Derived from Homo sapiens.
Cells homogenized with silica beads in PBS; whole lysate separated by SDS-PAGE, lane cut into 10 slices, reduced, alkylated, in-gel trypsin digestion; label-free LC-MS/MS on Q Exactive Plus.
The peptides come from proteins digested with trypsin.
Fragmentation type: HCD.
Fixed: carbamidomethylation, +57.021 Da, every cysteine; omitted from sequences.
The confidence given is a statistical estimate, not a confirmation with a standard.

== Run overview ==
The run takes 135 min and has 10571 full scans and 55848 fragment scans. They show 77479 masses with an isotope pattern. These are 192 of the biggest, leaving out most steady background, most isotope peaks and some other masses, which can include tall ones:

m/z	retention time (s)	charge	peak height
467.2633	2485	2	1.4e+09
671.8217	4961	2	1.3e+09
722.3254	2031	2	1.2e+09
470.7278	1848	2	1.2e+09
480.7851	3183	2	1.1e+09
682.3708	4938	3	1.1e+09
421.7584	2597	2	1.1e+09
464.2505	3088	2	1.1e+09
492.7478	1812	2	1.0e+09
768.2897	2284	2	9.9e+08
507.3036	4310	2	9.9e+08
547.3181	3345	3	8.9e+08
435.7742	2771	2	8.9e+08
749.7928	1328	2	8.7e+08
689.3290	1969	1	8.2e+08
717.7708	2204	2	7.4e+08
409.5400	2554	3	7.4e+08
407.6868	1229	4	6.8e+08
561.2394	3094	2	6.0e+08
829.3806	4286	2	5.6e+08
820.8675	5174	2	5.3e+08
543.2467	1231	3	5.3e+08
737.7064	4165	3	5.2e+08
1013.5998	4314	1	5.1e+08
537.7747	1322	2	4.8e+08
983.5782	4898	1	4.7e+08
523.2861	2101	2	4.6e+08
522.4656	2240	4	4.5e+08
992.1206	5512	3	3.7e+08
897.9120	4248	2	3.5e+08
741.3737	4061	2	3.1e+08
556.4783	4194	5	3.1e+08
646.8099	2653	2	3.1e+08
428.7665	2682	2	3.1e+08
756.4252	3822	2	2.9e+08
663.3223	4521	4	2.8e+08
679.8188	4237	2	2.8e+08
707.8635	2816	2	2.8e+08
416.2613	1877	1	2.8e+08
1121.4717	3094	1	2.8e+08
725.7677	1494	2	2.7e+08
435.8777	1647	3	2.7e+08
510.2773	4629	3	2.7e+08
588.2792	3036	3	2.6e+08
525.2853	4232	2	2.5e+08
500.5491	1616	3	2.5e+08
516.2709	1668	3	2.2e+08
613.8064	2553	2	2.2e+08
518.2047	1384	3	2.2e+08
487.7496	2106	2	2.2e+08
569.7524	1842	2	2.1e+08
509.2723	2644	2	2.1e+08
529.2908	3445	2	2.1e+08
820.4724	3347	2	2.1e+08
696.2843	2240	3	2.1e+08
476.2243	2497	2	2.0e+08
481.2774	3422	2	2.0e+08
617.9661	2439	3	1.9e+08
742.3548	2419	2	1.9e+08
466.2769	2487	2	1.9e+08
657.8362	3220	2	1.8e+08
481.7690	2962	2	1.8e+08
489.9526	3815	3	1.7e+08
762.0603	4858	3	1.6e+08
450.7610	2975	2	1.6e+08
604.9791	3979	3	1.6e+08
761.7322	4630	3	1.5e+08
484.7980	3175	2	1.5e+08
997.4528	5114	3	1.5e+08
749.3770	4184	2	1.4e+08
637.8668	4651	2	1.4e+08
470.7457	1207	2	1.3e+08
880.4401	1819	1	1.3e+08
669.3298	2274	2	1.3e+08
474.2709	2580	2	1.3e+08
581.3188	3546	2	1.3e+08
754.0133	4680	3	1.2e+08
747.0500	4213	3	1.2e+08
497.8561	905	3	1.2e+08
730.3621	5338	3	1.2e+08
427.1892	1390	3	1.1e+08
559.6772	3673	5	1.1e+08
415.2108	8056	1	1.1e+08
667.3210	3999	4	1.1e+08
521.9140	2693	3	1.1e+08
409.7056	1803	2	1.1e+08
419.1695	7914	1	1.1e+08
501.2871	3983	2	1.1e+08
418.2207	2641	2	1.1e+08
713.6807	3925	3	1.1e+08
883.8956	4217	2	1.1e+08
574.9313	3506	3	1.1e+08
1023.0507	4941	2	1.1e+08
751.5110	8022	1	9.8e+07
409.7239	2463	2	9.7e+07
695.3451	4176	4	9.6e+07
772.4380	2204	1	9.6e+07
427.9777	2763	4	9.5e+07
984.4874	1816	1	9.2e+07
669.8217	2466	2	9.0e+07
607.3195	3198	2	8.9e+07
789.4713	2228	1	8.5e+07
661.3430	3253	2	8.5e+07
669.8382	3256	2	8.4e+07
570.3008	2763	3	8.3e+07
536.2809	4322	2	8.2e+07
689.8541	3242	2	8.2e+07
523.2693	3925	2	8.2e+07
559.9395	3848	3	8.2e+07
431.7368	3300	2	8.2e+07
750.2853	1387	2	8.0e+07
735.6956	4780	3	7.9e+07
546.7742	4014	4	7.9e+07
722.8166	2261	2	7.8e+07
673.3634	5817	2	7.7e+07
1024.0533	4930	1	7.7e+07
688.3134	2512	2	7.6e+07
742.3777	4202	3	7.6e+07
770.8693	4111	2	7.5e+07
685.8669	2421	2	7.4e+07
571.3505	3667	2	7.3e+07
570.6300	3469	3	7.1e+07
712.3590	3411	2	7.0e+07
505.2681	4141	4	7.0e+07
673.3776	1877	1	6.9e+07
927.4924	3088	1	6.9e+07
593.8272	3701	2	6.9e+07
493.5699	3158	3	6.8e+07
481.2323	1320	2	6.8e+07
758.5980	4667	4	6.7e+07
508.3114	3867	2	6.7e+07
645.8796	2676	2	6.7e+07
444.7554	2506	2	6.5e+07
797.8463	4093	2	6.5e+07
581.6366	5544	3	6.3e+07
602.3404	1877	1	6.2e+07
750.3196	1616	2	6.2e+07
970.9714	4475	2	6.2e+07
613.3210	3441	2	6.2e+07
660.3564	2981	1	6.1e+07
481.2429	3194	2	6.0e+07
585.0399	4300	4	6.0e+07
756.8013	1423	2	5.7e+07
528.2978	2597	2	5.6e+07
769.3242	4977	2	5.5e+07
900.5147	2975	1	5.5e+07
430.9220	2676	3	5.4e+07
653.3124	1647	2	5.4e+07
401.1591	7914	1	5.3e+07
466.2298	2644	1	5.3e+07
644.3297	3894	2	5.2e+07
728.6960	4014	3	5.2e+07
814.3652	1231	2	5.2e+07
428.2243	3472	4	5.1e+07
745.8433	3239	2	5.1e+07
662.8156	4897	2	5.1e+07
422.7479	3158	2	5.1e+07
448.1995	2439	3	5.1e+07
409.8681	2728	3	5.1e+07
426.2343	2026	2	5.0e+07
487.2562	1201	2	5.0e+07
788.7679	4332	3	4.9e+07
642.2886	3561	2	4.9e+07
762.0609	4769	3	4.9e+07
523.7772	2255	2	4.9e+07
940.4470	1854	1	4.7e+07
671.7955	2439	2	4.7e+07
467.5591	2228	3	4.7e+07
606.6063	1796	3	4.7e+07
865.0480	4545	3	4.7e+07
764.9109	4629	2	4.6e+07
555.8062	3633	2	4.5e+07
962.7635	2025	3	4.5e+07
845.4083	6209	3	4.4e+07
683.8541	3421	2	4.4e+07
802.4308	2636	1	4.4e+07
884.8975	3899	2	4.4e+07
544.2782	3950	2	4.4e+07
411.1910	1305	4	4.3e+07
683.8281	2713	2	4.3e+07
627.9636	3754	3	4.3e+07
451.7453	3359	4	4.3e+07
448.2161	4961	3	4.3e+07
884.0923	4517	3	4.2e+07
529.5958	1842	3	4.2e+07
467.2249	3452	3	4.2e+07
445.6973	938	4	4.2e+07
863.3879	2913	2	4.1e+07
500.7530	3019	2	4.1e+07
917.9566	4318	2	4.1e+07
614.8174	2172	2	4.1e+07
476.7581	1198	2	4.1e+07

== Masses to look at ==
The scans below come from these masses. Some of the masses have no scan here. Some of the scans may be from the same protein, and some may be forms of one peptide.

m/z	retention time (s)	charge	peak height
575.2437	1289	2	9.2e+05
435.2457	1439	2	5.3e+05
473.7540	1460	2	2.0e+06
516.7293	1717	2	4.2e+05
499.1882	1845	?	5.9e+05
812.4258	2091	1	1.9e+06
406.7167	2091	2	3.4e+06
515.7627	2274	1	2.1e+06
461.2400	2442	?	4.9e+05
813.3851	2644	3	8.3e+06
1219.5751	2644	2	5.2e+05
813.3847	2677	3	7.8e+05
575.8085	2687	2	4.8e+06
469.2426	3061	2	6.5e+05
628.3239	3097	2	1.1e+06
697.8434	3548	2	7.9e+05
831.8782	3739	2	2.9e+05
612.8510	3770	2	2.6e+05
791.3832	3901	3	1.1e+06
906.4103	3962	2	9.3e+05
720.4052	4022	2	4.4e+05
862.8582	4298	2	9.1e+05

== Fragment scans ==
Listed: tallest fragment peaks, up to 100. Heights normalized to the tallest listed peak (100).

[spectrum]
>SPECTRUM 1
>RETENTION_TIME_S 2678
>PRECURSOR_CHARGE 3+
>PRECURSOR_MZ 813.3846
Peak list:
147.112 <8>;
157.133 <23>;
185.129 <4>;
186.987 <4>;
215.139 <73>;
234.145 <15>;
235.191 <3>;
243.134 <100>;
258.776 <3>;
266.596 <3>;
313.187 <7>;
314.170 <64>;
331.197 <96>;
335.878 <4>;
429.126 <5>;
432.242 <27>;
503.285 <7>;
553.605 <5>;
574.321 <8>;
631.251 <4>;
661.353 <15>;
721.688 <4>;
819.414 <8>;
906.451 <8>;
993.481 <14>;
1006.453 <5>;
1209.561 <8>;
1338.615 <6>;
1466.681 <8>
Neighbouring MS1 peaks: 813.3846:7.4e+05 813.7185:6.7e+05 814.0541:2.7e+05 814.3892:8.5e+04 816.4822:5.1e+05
Match: LEAIEDDSVKETDSSSASAATPSK
ID confidence: 99%
Source protein: Ubiquitin carboxyl-terminal hydrolase 14 (USP14, P54578)
Explained peaks:
  147.112 y1
  234.145 y2
  331.197 y3
  432.242 y4
  503.285 y5
  574.321 y6
  661.353 y7
  819.414 y9
  906.451 y10
  993.481 y11
  1209.561 y13
  1338.615 y14
  1466.681 y15
  1006.453 y20 2+
  243.134 b2
  314.170 b3
  313.187 y3-H2O
  215.139 a2
  157.133 int. AI-CO
  185.129 int. AI

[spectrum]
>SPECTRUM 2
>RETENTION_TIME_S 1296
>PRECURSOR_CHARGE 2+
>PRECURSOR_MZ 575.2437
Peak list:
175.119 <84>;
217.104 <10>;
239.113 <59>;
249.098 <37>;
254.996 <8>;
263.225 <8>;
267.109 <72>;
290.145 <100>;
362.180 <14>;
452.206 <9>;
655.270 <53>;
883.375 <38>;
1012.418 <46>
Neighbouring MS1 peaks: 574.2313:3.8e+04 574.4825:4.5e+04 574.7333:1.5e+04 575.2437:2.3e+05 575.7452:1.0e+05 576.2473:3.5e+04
Match: HEIDSYDDR
ID confidence: 99%
Source protein: Spectrin alpha chain, erythrocytic 1 (SPTA1, P02549)
Explained peaks:
  175.119 y1
  290.145 y2
  655.270 y5
  883.375 y7
  1012.418 y8
  267.109 b2
  249.098 b2-H2O
  362.180 b3-H2O
  239.113 a2

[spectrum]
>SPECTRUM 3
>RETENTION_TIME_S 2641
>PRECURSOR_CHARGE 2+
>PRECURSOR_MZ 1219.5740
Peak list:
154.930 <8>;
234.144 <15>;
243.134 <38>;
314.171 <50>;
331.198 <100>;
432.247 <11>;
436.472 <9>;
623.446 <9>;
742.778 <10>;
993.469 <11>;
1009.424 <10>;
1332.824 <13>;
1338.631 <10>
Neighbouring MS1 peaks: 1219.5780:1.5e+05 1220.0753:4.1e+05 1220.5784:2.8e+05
The same neutral mass as scan 1, at another charge. The peaks in common include scan 1's b2, b3, y2, y3, y4 and y11.
Match: LEAIEDDSVKETDSSSASAATPSK
ID confidence: 90%
Source protein: Ubiquitin carboxyl-terminal hydrolase 14 (USP14, P54578)
Explained peaks:
  234.144 y2
  331.198 y3
  432.247 y4
  993.469 y11
  243.134 b2
  314.171 b3

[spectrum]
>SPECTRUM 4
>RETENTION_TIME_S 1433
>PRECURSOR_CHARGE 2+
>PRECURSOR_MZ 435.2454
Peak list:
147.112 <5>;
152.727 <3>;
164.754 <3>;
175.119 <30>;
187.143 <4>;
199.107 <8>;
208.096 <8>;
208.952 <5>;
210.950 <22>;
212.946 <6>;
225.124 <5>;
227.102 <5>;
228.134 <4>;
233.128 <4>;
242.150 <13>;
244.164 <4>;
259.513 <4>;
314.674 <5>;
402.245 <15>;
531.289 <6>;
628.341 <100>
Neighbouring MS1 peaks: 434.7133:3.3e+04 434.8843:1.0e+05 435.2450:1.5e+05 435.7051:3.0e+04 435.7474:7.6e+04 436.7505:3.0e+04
Match: LQPEVQR
ID confidence: 98%
Source protein: TBC1 domain family member 24 (TBC1D24, Q9ULP9)
Explained peaks:
  175.119 y1
  402.245 y3
  531.289 y4
  628.341 y5
  314.674 y5 2+
  242.150 b2
  225.124 b2-NH3
  199.107 int. PE-CO
  227.102 int. PE
  228.134 int. VQ

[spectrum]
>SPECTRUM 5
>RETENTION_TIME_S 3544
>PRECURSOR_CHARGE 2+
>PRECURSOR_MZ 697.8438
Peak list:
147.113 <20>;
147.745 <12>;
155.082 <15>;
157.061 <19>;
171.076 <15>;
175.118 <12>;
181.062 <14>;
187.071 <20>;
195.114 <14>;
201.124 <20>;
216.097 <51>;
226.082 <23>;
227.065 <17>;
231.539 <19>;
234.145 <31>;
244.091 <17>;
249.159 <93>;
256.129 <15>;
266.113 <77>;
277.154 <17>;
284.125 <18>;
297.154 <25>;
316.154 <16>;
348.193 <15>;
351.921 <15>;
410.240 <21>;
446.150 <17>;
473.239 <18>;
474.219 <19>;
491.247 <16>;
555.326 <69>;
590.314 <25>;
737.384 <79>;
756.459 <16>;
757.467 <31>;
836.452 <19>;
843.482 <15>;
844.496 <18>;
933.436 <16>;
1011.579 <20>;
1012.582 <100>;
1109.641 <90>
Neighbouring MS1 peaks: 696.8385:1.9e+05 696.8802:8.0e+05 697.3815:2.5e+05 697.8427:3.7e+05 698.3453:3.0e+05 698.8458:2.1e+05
Match: NEDSLVFVQTDK
ID confidence: 98%
Source protein: Alpha-2-macroglobulin (A2M, P01023)
Explained peaks:
  147.113 y1
  491.247 y4
  590.314 y5
  737.384 y6
  836.452 y7
  244.091 b2
  446.150 b4
  473.239 y4-H2O
  474.219 y4-NH3
  226.082 b2-H2O
  227.065 b2-NH3
  216.097 a2

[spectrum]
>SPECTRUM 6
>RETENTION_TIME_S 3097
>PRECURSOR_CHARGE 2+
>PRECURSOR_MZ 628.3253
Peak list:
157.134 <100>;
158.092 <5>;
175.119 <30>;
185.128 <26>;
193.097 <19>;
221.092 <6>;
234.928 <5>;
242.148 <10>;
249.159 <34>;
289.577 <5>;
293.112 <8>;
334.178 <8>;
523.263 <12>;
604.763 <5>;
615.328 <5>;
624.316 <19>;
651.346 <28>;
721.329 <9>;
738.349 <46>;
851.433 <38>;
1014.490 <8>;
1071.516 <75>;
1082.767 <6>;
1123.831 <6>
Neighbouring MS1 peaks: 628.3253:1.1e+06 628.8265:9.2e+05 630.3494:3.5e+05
Match: AIGYLNTGYQR
ID confidence: 99%
Source protein: Alpha-2-macroglobulin (A2M, P01023)
Explained peaks:
  175.119 y1
  523.263 y4
  624.316 y5
  738.349 y6
  851.433 y7
  1014.490 y8
  1071.516 y9
  185.128 b2
  242.148 b3
  158.092 y1-NH3
  721.329 y6-NH3
  157.134 a2
  193.097 int. GY-CO
  221.092 int. GY

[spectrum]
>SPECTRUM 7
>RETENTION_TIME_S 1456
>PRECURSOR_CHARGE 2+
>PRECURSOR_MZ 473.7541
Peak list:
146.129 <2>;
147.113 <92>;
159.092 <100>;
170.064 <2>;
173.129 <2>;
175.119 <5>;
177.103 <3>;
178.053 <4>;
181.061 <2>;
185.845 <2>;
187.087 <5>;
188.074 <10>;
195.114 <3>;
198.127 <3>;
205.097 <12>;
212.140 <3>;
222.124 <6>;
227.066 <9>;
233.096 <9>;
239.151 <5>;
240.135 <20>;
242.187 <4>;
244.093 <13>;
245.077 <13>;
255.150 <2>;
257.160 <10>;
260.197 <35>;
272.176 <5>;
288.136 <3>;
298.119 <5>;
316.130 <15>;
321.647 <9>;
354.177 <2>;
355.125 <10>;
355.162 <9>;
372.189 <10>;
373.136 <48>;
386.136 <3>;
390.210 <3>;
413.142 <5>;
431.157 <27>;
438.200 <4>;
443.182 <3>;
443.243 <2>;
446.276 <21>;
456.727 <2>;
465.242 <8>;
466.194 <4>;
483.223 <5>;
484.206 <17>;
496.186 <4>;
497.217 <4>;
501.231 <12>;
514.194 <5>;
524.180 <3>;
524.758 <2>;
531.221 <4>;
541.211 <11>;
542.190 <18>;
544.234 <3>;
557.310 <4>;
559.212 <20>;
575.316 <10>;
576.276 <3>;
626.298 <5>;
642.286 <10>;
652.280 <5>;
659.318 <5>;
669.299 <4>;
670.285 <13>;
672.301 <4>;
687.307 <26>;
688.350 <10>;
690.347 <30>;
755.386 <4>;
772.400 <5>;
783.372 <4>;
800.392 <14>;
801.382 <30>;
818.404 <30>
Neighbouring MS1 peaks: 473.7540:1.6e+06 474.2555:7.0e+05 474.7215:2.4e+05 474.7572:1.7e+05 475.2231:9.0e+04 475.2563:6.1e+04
Match: KQDEWIK
ID confidence: 99%
Source protein: Ubiquitin carboxyl-terminal hydrolase 14 (USP14, P54578)
Explained peaks:
  147.113 y1
  260.197 y2
  446.276 y3
  575.316 y4
  690.347 y5
  818.404 y6
  257.160 b2
  372.189 b3
  501.231 b4
  687.307 b5
  800.392 b6
  242.187 y2-H2O
  557.310 y4-H2O
  801.382 y6-NH3
  239.151 b2-H2O
  240.135 b2-NH3
  354.177 b3-H2O
  355.162 b3-NH3
  483.223 b4-H2O
  484.206 b4-NH3
  669.299 b5-H2O
  670.285 b5-NH3
  783.372 b6-NH3
  659.318 a5
  772.400 a6
  465.242 precursor-NH3 2+
  227.066 int. DE-H2O
  244.093 int. QD
  245.077 int. DE
  288.136 int. EW-CO
  298.119 int. EW-H2O
  316.130 int. EW
  355.125 int. QDE-H2O
  373.136 int. QDE
  413.142 int. DEW-H2O
  431.157 int. DEW
  559.212 int. QDEW
  159.092 W immonium

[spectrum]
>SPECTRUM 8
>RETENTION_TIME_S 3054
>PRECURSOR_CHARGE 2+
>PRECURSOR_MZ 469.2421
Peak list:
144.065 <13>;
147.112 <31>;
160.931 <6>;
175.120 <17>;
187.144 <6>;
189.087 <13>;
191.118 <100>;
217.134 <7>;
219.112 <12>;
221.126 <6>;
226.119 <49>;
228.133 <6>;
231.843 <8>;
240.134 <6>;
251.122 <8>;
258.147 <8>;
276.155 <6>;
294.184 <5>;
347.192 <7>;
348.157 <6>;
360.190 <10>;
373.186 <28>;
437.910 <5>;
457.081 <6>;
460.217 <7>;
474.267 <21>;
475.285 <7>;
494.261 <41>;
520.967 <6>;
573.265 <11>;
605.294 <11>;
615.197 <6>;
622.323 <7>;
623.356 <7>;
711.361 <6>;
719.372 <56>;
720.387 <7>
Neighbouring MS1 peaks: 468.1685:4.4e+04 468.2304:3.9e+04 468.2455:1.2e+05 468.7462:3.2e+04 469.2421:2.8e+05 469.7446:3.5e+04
Match: AFPQFAEK
ID confidence: 99%
Source protein: Ubiquitin carboxyl-terminal hydrolase 14 (USP14, P54578)
Explained peaks:
  147.112 y1
  276.155 y2
  347.192 y3
  494.261 y4
  622.323 y5
  719.372 y6
  360.190 y6 2+
  219.112 b2
  258.147 y2-H2O
  605.294 y5-NH3
  191.118 a2
  226.119 int. PQ
  348.157 int. FAE
  373.186 int. FPQ
  573.265 int. PQFAE

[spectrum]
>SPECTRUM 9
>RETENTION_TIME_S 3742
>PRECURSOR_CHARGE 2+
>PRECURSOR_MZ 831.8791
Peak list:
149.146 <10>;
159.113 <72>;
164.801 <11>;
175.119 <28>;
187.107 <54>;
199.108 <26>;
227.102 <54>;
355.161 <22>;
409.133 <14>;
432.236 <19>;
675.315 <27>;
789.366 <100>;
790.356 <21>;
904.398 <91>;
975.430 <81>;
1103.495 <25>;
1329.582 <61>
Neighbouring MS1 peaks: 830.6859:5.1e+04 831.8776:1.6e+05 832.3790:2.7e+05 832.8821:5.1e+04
Match: SVFPEQAN(+0.98)NNEWAR
ID confidence: 65%
Other possibilities: SVFPEQANN(+0.98)NEWAR (30%)
The fragments leave the site open.
Source protein: 26S proteasome non-ATPase regulatory subunit 3 (PSMD3, O43242)
Explained peaks (best match):
  175.119 y1
  432.236 y3
  675.315 y5
  789.366 y6
  904.398 y7
  975.430 y8
  1103.495 y9
  1329.582 y11
  187.107 b2
  159.113 a2
  199.108 int. PE-CO
  227.102 int. PE
  355.161 int. PEQ

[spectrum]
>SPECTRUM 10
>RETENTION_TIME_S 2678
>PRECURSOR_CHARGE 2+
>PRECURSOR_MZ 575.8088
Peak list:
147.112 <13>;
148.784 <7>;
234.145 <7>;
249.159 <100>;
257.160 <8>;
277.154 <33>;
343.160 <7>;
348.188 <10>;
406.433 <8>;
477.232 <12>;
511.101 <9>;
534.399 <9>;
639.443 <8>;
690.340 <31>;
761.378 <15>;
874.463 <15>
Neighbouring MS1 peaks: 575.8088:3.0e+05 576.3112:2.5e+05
Match: IYIGDQVQKS
ID confidence: 85%
Other possibilities: something else (15%)
Source protein: Exportin-7 (XPO7, Q9UIA9)
Explained peaks:
  234.145 y2
  761.378 y7
  874.463 y8
  277.154 b2
  690.340 b6
  249.159 a2
  257.160 int. QK
  343.160 int. DQV

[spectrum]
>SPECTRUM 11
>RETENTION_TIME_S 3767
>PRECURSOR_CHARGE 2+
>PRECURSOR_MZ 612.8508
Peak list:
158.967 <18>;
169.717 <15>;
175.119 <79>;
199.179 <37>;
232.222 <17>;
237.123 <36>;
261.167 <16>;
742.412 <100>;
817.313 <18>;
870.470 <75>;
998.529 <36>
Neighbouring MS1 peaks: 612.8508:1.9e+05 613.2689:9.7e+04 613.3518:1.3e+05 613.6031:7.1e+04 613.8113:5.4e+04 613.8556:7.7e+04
Match: ILQGAPEILDR
ID confidence: 90%
Source protein: Exopolyphosphatase PRUNE1 (PRUNE1, Q86TP1)
Explained peaks:
  175.119 y1
  742.412 y6
  870.470 y8
  998.529 y9
  199.179 a2

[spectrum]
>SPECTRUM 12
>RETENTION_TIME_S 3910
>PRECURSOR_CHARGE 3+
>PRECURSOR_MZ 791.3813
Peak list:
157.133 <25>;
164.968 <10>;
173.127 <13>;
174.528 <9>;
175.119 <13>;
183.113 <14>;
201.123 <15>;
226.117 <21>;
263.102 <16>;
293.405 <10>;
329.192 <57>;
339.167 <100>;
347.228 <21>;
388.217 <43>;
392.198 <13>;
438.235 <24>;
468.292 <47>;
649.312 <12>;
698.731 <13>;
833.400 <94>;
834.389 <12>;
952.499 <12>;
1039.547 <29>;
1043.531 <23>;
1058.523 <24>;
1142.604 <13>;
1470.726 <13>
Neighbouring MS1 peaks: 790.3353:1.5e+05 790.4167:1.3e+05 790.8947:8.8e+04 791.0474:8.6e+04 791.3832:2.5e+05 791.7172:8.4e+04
Match: none found

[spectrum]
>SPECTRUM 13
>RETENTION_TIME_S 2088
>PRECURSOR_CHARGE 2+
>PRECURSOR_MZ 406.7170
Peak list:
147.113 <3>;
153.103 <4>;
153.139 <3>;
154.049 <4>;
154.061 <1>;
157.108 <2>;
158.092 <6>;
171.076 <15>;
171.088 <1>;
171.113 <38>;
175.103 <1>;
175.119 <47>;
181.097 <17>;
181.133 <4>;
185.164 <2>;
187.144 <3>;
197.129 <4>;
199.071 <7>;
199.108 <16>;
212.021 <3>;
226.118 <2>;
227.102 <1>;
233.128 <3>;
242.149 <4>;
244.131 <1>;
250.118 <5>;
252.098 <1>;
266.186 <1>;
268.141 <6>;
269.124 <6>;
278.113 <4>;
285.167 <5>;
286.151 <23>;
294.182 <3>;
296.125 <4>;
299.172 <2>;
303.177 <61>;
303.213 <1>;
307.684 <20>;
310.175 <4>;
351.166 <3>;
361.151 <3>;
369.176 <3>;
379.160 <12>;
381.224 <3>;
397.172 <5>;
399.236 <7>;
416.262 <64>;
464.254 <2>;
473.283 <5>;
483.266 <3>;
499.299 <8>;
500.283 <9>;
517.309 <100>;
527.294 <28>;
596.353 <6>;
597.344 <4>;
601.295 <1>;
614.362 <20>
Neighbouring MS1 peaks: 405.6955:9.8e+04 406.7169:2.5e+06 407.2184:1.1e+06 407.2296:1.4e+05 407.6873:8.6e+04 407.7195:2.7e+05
Match: (-17.03)-QSPTLQR
ID confidence: 99%
Source protein: Ubiquitin carboxyl-terminal hydrolase 14 (USP14, P54578)
Explained peaks:
  175.119 y1
  303.177 y2
  416.262 y3
  517.309 y4
  614.362 y5
  307.684 y5 2+
  199.071 b2
  296.125 b3
  397.172 b4
  157.108 y1-H2O
  158.092 y1-NH3
  285.167 y2-H2O
  286.151 y2-NH3
  399.236 y3-NH3
  499.299 y4-H2O
  500.283 y4-NH3
  596.353 y5-H2O
  299.172 y5-NH3 2+
  278.113 b3-H2O
  379.160 b4-H2O
  171.076 a2
  369.176 a4
  171.113 int. PT-CO
  181.097 int. PT-H2O
  199.108 int. PT
  242.149 int. LQ

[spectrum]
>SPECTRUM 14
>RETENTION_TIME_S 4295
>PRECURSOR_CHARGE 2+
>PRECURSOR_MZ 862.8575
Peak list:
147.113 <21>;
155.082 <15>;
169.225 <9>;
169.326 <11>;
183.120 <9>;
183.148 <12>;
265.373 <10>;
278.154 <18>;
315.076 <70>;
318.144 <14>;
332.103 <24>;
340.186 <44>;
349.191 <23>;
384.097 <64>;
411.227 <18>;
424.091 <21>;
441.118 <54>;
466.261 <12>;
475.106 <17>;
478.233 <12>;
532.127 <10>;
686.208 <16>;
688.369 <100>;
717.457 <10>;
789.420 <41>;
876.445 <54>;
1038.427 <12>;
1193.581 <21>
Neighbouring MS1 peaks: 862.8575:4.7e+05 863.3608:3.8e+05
Match: CGN(-17.03)CGPGYSTPLEAMK
ID confidence: 70%
Other possibilities: something else (30%)
Source protein: Methanethiol oxidase (SELENBP1, Q13228), if the peptide is right
Explained peaks:
  147.113 y1
  278.154 y2
  349.191 y3
  478.233 y4
  688.369 y6
  789.420 y7
  876.445 y8
  1193.581 y11
  315.076 b3
  475.106 b4
  532.127 b5
  686.208 b7
  155.082 int. GP
  318.144 int. PGY
  340.186 int. PLE
  411.227 int. PLEA

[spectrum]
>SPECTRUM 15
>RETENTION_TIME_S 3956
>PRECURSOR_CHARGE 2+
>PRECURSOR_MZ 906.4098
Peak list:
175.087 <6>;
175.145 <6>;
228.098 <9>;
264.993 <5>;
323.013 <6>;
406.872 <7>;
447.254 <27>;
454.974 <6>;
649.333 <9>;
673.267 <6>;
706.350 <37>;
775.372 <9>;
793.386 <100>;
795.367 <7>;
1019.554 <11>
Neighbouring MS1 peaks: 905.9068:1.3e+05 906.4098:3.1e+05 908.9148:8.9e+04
Match: no peptide assigned

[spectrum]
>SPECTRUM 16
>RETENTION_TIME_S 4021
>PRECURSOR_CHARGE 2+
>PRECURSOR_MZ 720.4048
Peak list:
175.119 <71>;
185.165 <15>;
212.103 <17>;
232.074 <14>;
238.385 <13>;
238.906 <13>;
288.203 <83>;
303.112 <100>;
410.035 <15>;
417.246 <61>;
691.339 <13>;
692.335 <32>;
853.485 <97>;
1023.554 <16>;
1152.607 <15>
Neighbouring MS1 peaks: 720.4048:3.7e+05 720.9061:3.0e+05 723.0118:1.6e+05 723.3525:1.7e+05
Match: RRINGLSPEEIR
ID confidence: 45%
Other possibilities: something else (55%)
Source protein: Katanin p60 ATPase-containing subunit A-like 1 (KATNAL1, Q9BW62), if the peptide is right
Explained peaks:
  175.119 y1
  288.203 y2
  417.246 y3
  1152.607 b10

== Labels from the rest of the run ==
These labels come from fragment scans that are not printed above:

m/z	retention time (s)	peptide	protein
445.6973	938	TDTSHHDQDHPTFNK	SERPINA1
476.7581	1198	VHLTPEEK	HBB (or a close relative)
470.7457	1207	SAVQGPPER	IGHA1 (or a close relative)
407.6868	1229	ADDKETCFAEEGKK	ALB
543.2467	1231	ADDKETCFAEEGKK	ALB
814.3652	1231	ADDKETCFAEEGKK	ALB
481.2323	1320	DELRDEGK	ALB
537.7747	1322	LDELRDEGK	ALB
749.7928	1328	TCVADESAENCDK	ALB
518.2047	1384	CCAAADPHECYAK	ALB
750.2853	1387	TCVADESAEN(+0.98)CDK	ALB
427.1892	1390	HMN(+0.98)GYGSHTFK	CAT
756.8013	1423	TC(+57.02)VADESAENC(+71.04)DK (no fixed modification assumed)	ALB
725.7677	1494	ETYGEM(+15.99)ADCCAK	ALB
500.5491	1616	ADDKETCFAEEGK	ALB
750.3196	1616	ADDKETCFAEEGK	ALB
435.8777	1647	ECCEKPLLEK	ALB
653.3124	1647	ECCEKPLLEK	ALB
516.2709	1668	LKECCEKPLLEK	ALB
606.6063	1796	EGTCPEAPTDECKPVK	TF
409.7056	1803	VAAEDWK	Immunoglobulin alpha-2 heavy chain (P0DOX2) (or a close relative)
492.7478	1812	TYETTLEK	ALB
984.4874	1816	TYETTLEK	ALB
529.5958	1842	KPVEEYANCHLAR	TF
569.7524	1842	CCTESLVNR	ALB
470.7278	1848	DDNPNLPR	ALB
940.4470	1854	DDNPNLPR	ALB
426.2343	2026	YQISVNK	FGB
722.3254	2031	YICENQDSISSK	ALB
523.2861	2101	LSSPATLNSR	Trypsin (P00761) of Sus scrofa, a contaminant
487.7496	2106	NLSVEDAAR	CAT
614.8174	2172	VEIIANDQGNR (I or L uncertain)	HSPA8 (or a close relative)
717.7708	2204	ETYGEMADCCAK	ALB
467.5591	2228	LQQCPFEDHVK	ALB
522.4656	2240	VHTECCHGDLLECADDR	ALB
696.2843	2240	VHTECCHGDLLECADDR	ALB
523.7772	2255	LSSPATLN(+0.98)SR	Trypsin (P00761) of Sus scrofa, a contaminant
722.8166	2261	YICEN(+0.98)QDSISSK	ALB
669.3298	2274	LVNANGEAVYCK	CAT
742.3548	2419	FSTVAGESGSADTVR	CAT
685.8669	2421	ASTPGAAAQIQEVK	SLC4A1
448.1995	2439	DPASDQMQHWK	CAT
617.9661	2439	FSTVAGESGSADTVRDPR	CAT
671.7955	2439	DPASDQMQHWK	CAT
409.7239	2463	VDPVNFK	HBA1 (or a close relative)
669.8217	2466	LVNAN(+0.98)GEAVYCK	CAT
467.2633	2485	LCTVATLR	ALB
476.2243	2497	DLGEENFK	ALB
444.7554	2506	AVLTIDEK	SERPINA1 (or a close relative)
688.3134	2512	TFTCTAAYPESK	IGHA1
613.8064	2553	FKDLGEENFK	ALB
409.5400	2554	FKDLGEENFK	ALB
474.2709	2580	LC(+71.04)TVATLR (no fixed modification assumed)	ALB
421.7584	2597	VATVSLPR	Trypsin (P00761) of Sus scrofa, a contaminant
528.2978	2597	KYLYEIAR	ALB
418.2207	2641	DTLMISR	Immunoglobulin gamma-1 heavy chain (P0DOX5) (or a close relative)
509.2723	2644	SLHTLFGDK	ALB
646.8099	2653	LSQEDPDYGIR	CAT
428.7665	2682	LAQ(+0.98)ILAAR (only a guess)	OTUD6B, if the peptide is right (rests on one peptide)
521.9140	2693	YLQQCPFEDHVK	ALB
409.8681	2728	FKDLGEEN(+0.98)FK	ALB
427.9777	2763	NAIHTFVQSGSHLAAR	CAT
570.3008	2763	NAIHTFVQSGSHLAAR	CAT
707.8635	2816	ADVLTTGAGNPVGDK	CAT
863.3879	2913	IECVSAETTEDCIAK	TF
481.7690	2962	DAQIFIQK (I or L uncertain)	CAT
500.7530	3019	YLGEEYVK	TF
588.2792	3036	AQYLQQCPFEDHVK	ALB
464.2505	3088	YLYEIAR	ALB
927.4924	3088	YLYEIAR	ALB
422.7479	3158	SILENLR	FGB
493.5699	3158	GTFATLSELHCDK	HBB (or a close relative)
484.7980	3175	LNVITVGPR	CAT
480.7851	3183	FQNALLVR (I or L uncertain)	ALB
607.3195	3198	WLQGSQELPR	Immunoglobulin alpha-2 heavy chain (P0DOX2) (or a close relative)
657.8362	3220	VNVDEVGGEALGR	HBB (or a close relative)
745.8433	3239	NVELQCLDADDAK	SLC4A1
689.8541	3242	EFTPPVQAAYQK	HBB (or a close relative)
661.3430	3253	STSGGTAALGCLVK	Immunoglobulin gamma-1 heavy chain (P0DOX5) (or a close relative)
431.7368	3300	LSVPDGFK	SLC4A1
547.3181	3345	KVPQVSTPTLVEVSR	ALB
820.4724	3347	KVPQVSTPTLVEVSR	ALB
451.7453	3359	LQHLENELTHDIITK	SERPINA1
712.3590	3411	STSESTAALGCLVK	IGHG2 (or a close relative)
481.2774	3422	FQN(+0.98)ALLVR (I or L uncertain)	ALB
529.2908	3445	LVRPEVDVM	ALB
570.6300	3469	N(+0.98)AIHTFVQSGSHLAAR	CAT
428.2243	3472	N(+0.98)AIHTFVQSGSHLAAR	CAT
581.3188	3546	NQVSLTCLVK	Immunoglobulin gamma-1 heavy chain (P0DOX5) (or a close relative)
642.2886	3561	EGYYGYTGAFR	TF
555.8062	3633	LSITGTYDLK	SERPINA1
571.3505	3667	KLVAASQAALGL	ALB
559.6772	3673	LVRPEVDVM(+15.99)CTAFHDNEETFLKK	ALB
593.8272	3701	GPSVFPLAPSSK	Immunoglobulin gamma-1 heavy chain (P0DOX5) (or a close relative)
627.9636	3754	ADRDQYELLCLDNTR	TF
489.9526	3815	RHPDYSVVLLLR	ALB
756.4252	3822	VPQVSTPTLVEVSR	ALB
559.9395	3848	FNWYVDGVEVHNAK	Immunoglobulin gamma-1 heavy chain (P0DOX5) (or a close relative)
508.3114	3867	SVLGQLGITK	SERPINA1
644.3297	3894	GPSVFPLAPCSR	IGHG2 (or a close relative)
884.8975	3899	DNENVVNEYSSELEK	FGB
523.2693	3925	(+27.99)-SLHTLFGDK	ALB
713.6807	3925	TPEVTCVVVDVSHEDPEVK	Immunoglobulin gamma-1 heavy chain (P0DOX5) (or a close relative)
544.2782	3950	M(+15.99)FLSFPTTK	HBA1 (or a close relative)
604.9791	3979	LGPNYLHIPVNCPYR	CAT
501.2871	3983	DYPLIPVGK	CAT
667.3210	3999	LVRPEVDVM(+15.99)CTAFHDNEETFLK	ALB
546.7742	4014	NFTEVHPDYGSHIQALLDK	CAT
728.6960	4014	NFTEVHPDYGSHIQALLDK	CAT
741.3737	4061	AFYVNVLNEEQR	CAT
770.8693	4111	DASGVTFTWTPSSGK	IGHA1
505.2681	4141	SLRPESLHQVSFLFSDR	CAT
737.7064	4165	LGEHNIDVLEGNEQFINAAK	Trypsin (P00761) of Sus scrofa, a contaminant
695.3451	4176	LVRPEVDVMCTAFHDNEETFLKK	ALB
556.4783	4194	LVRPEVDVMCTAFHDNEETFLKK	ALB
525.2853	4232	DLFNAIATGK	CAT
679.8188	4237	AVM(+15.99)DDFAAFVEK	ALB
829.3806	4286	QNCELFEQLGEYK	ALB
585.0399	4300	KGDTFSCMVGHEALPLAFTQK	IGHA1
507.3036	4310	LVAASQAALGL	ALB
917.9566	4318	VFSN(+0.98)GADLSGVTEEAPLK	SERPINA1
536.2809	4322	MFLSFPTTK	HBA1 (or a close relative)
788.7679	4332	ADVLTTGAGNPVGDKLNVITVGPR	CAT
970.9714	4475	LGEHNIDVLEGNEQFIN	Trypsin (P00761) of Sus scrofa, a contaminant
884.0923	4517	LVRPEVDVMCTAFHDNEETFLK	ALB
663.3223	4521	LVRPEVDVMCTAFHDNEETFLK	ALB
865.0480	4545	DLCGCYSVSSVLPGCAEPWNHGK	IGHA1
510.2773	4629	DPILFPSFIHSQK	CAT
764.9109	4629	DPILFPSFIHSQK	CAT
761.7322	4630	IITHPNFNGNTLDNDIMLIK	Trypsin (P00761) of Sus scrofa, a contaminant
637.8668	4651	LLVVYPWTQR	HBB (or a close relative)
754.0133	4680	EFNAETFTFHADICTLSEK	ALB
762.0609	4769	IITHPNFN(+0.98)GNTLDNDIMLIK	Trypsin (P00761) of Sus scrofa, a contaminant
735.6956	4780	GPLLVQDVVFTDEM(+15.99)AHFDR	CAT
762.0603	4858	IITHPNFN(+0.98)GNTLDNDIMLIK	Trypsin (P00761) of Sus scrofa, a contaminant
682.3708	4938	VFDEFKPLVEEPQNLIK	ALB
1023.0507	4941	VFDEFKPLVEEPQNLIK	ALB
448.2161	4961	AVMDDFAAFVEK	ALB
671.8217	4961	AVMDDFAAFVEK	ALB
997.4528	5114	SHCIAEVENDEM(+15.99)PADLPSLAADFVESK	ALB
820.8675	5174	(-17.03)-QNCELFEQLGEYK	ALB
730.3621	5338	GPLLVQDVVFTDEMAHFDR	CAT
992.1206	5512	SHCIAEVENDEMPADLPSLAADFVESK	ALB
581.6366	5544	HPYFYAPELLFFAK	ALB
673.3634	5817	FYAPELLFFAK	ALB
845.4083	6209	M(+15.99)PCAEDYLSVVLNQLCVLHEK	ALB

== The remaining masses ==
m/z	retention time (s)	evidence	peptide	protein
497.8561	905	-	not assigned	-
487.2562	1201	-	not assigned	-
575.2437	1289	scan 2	HEIDSYDDR	SPTA1
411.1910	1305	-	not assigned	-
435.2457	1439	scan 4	LQPEVQR	TBC1D24
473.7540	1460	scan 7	KQDEWIK	USP14
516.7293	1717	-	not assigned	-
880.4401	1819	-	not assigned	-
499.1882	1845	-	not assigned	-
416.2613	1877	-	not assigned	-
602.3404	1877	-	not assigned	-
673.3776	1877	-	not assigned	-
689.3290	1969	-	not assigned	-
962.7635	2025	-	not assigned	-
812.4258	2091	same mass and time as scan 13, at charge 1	(-17.03)-QSPTLQR	USP14
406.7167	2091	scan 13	(-17.03)-QSPTLQR	USP14
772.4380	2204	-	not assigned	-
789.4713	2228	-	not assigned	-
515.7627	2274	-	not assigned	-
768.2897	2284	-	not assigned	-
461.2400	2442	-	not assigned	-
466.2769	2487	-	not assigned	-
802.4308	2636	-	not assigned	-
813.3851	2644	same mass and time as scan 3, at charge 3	LEAIEDDSVKETDSSSASAATPSK	USP14
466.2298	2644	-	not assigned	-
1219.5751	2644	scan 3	LEAIEDDSVKETDSSSASAATPSK	USP14
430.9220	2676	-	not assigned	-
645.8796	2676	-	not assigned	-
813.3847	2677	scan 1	LEAIEDDSVKETDSSSASAATPSK	USP14
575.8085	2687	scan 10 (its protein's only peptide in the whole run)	IYIGDQVQKS	XPO7 (rests on one peptide)
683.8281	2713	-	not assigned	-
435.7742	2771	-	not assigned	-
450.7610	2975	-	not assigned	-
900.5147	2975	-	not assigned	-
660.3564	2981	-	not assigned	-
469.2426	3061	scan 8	AFPQFAEK	USP14
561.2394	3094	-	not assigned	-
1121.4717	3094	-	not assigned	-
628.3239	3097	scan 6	AIGYLNTGYQR	A2M
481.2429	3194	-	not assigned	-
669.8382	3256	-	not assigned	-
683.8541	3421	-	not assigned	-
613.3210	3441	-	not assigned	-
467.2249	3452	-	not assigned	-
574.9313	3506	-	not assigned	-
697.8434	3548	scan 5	NEDSLVFVQTDK	A2M
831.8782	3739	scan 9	SVFPEQAN(+0.98)NNEWAR (site uncertain)	PSMD3
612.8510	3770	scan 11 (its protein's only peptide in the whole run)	ILQGAPEILDR	PRUNE1 (rests on one peptide)
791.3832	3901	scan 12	not assigned	-
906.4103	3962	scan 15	not assigned	-
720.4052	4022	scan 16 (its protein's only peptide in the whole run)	RRINGLSPEEIR (only a guess)	KATNAL1, if the peptide is right (rests on one peptide)
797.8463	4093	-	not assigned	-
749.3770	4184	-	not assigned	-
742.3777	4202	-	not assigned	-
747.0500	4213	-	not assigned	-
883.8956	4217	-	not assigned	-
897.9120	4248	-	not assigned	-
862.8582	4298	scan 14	CGN(-17.03)CGPGYSTPLEAMK (uncertain)	SELENBP1, if the peptide is right
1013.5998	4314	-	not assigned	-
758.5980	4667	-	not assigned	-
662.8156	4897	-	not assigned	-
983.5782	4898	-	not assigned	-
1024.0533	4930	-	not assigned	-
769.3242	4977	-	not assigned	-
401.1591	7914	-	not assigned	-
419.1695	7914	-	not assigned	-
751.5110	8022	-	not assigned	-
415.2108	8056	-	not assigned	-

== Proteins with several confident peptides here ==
- Scans 1, 3, 7, 8 and 13: 4 peptides of Ubiquitin carboxyl-terminal hydrolase 14 (USP14, P54578). These scans cover residues 182-189, 215-238, 301-307 and 443-449 of its 494 residues.
- Scans 5 and 6: 2 peptides of Alpha-2-macroglobulin (A2M, P01023). These scans cover residues 124-135 and 1004-1014 of its 1474 residues.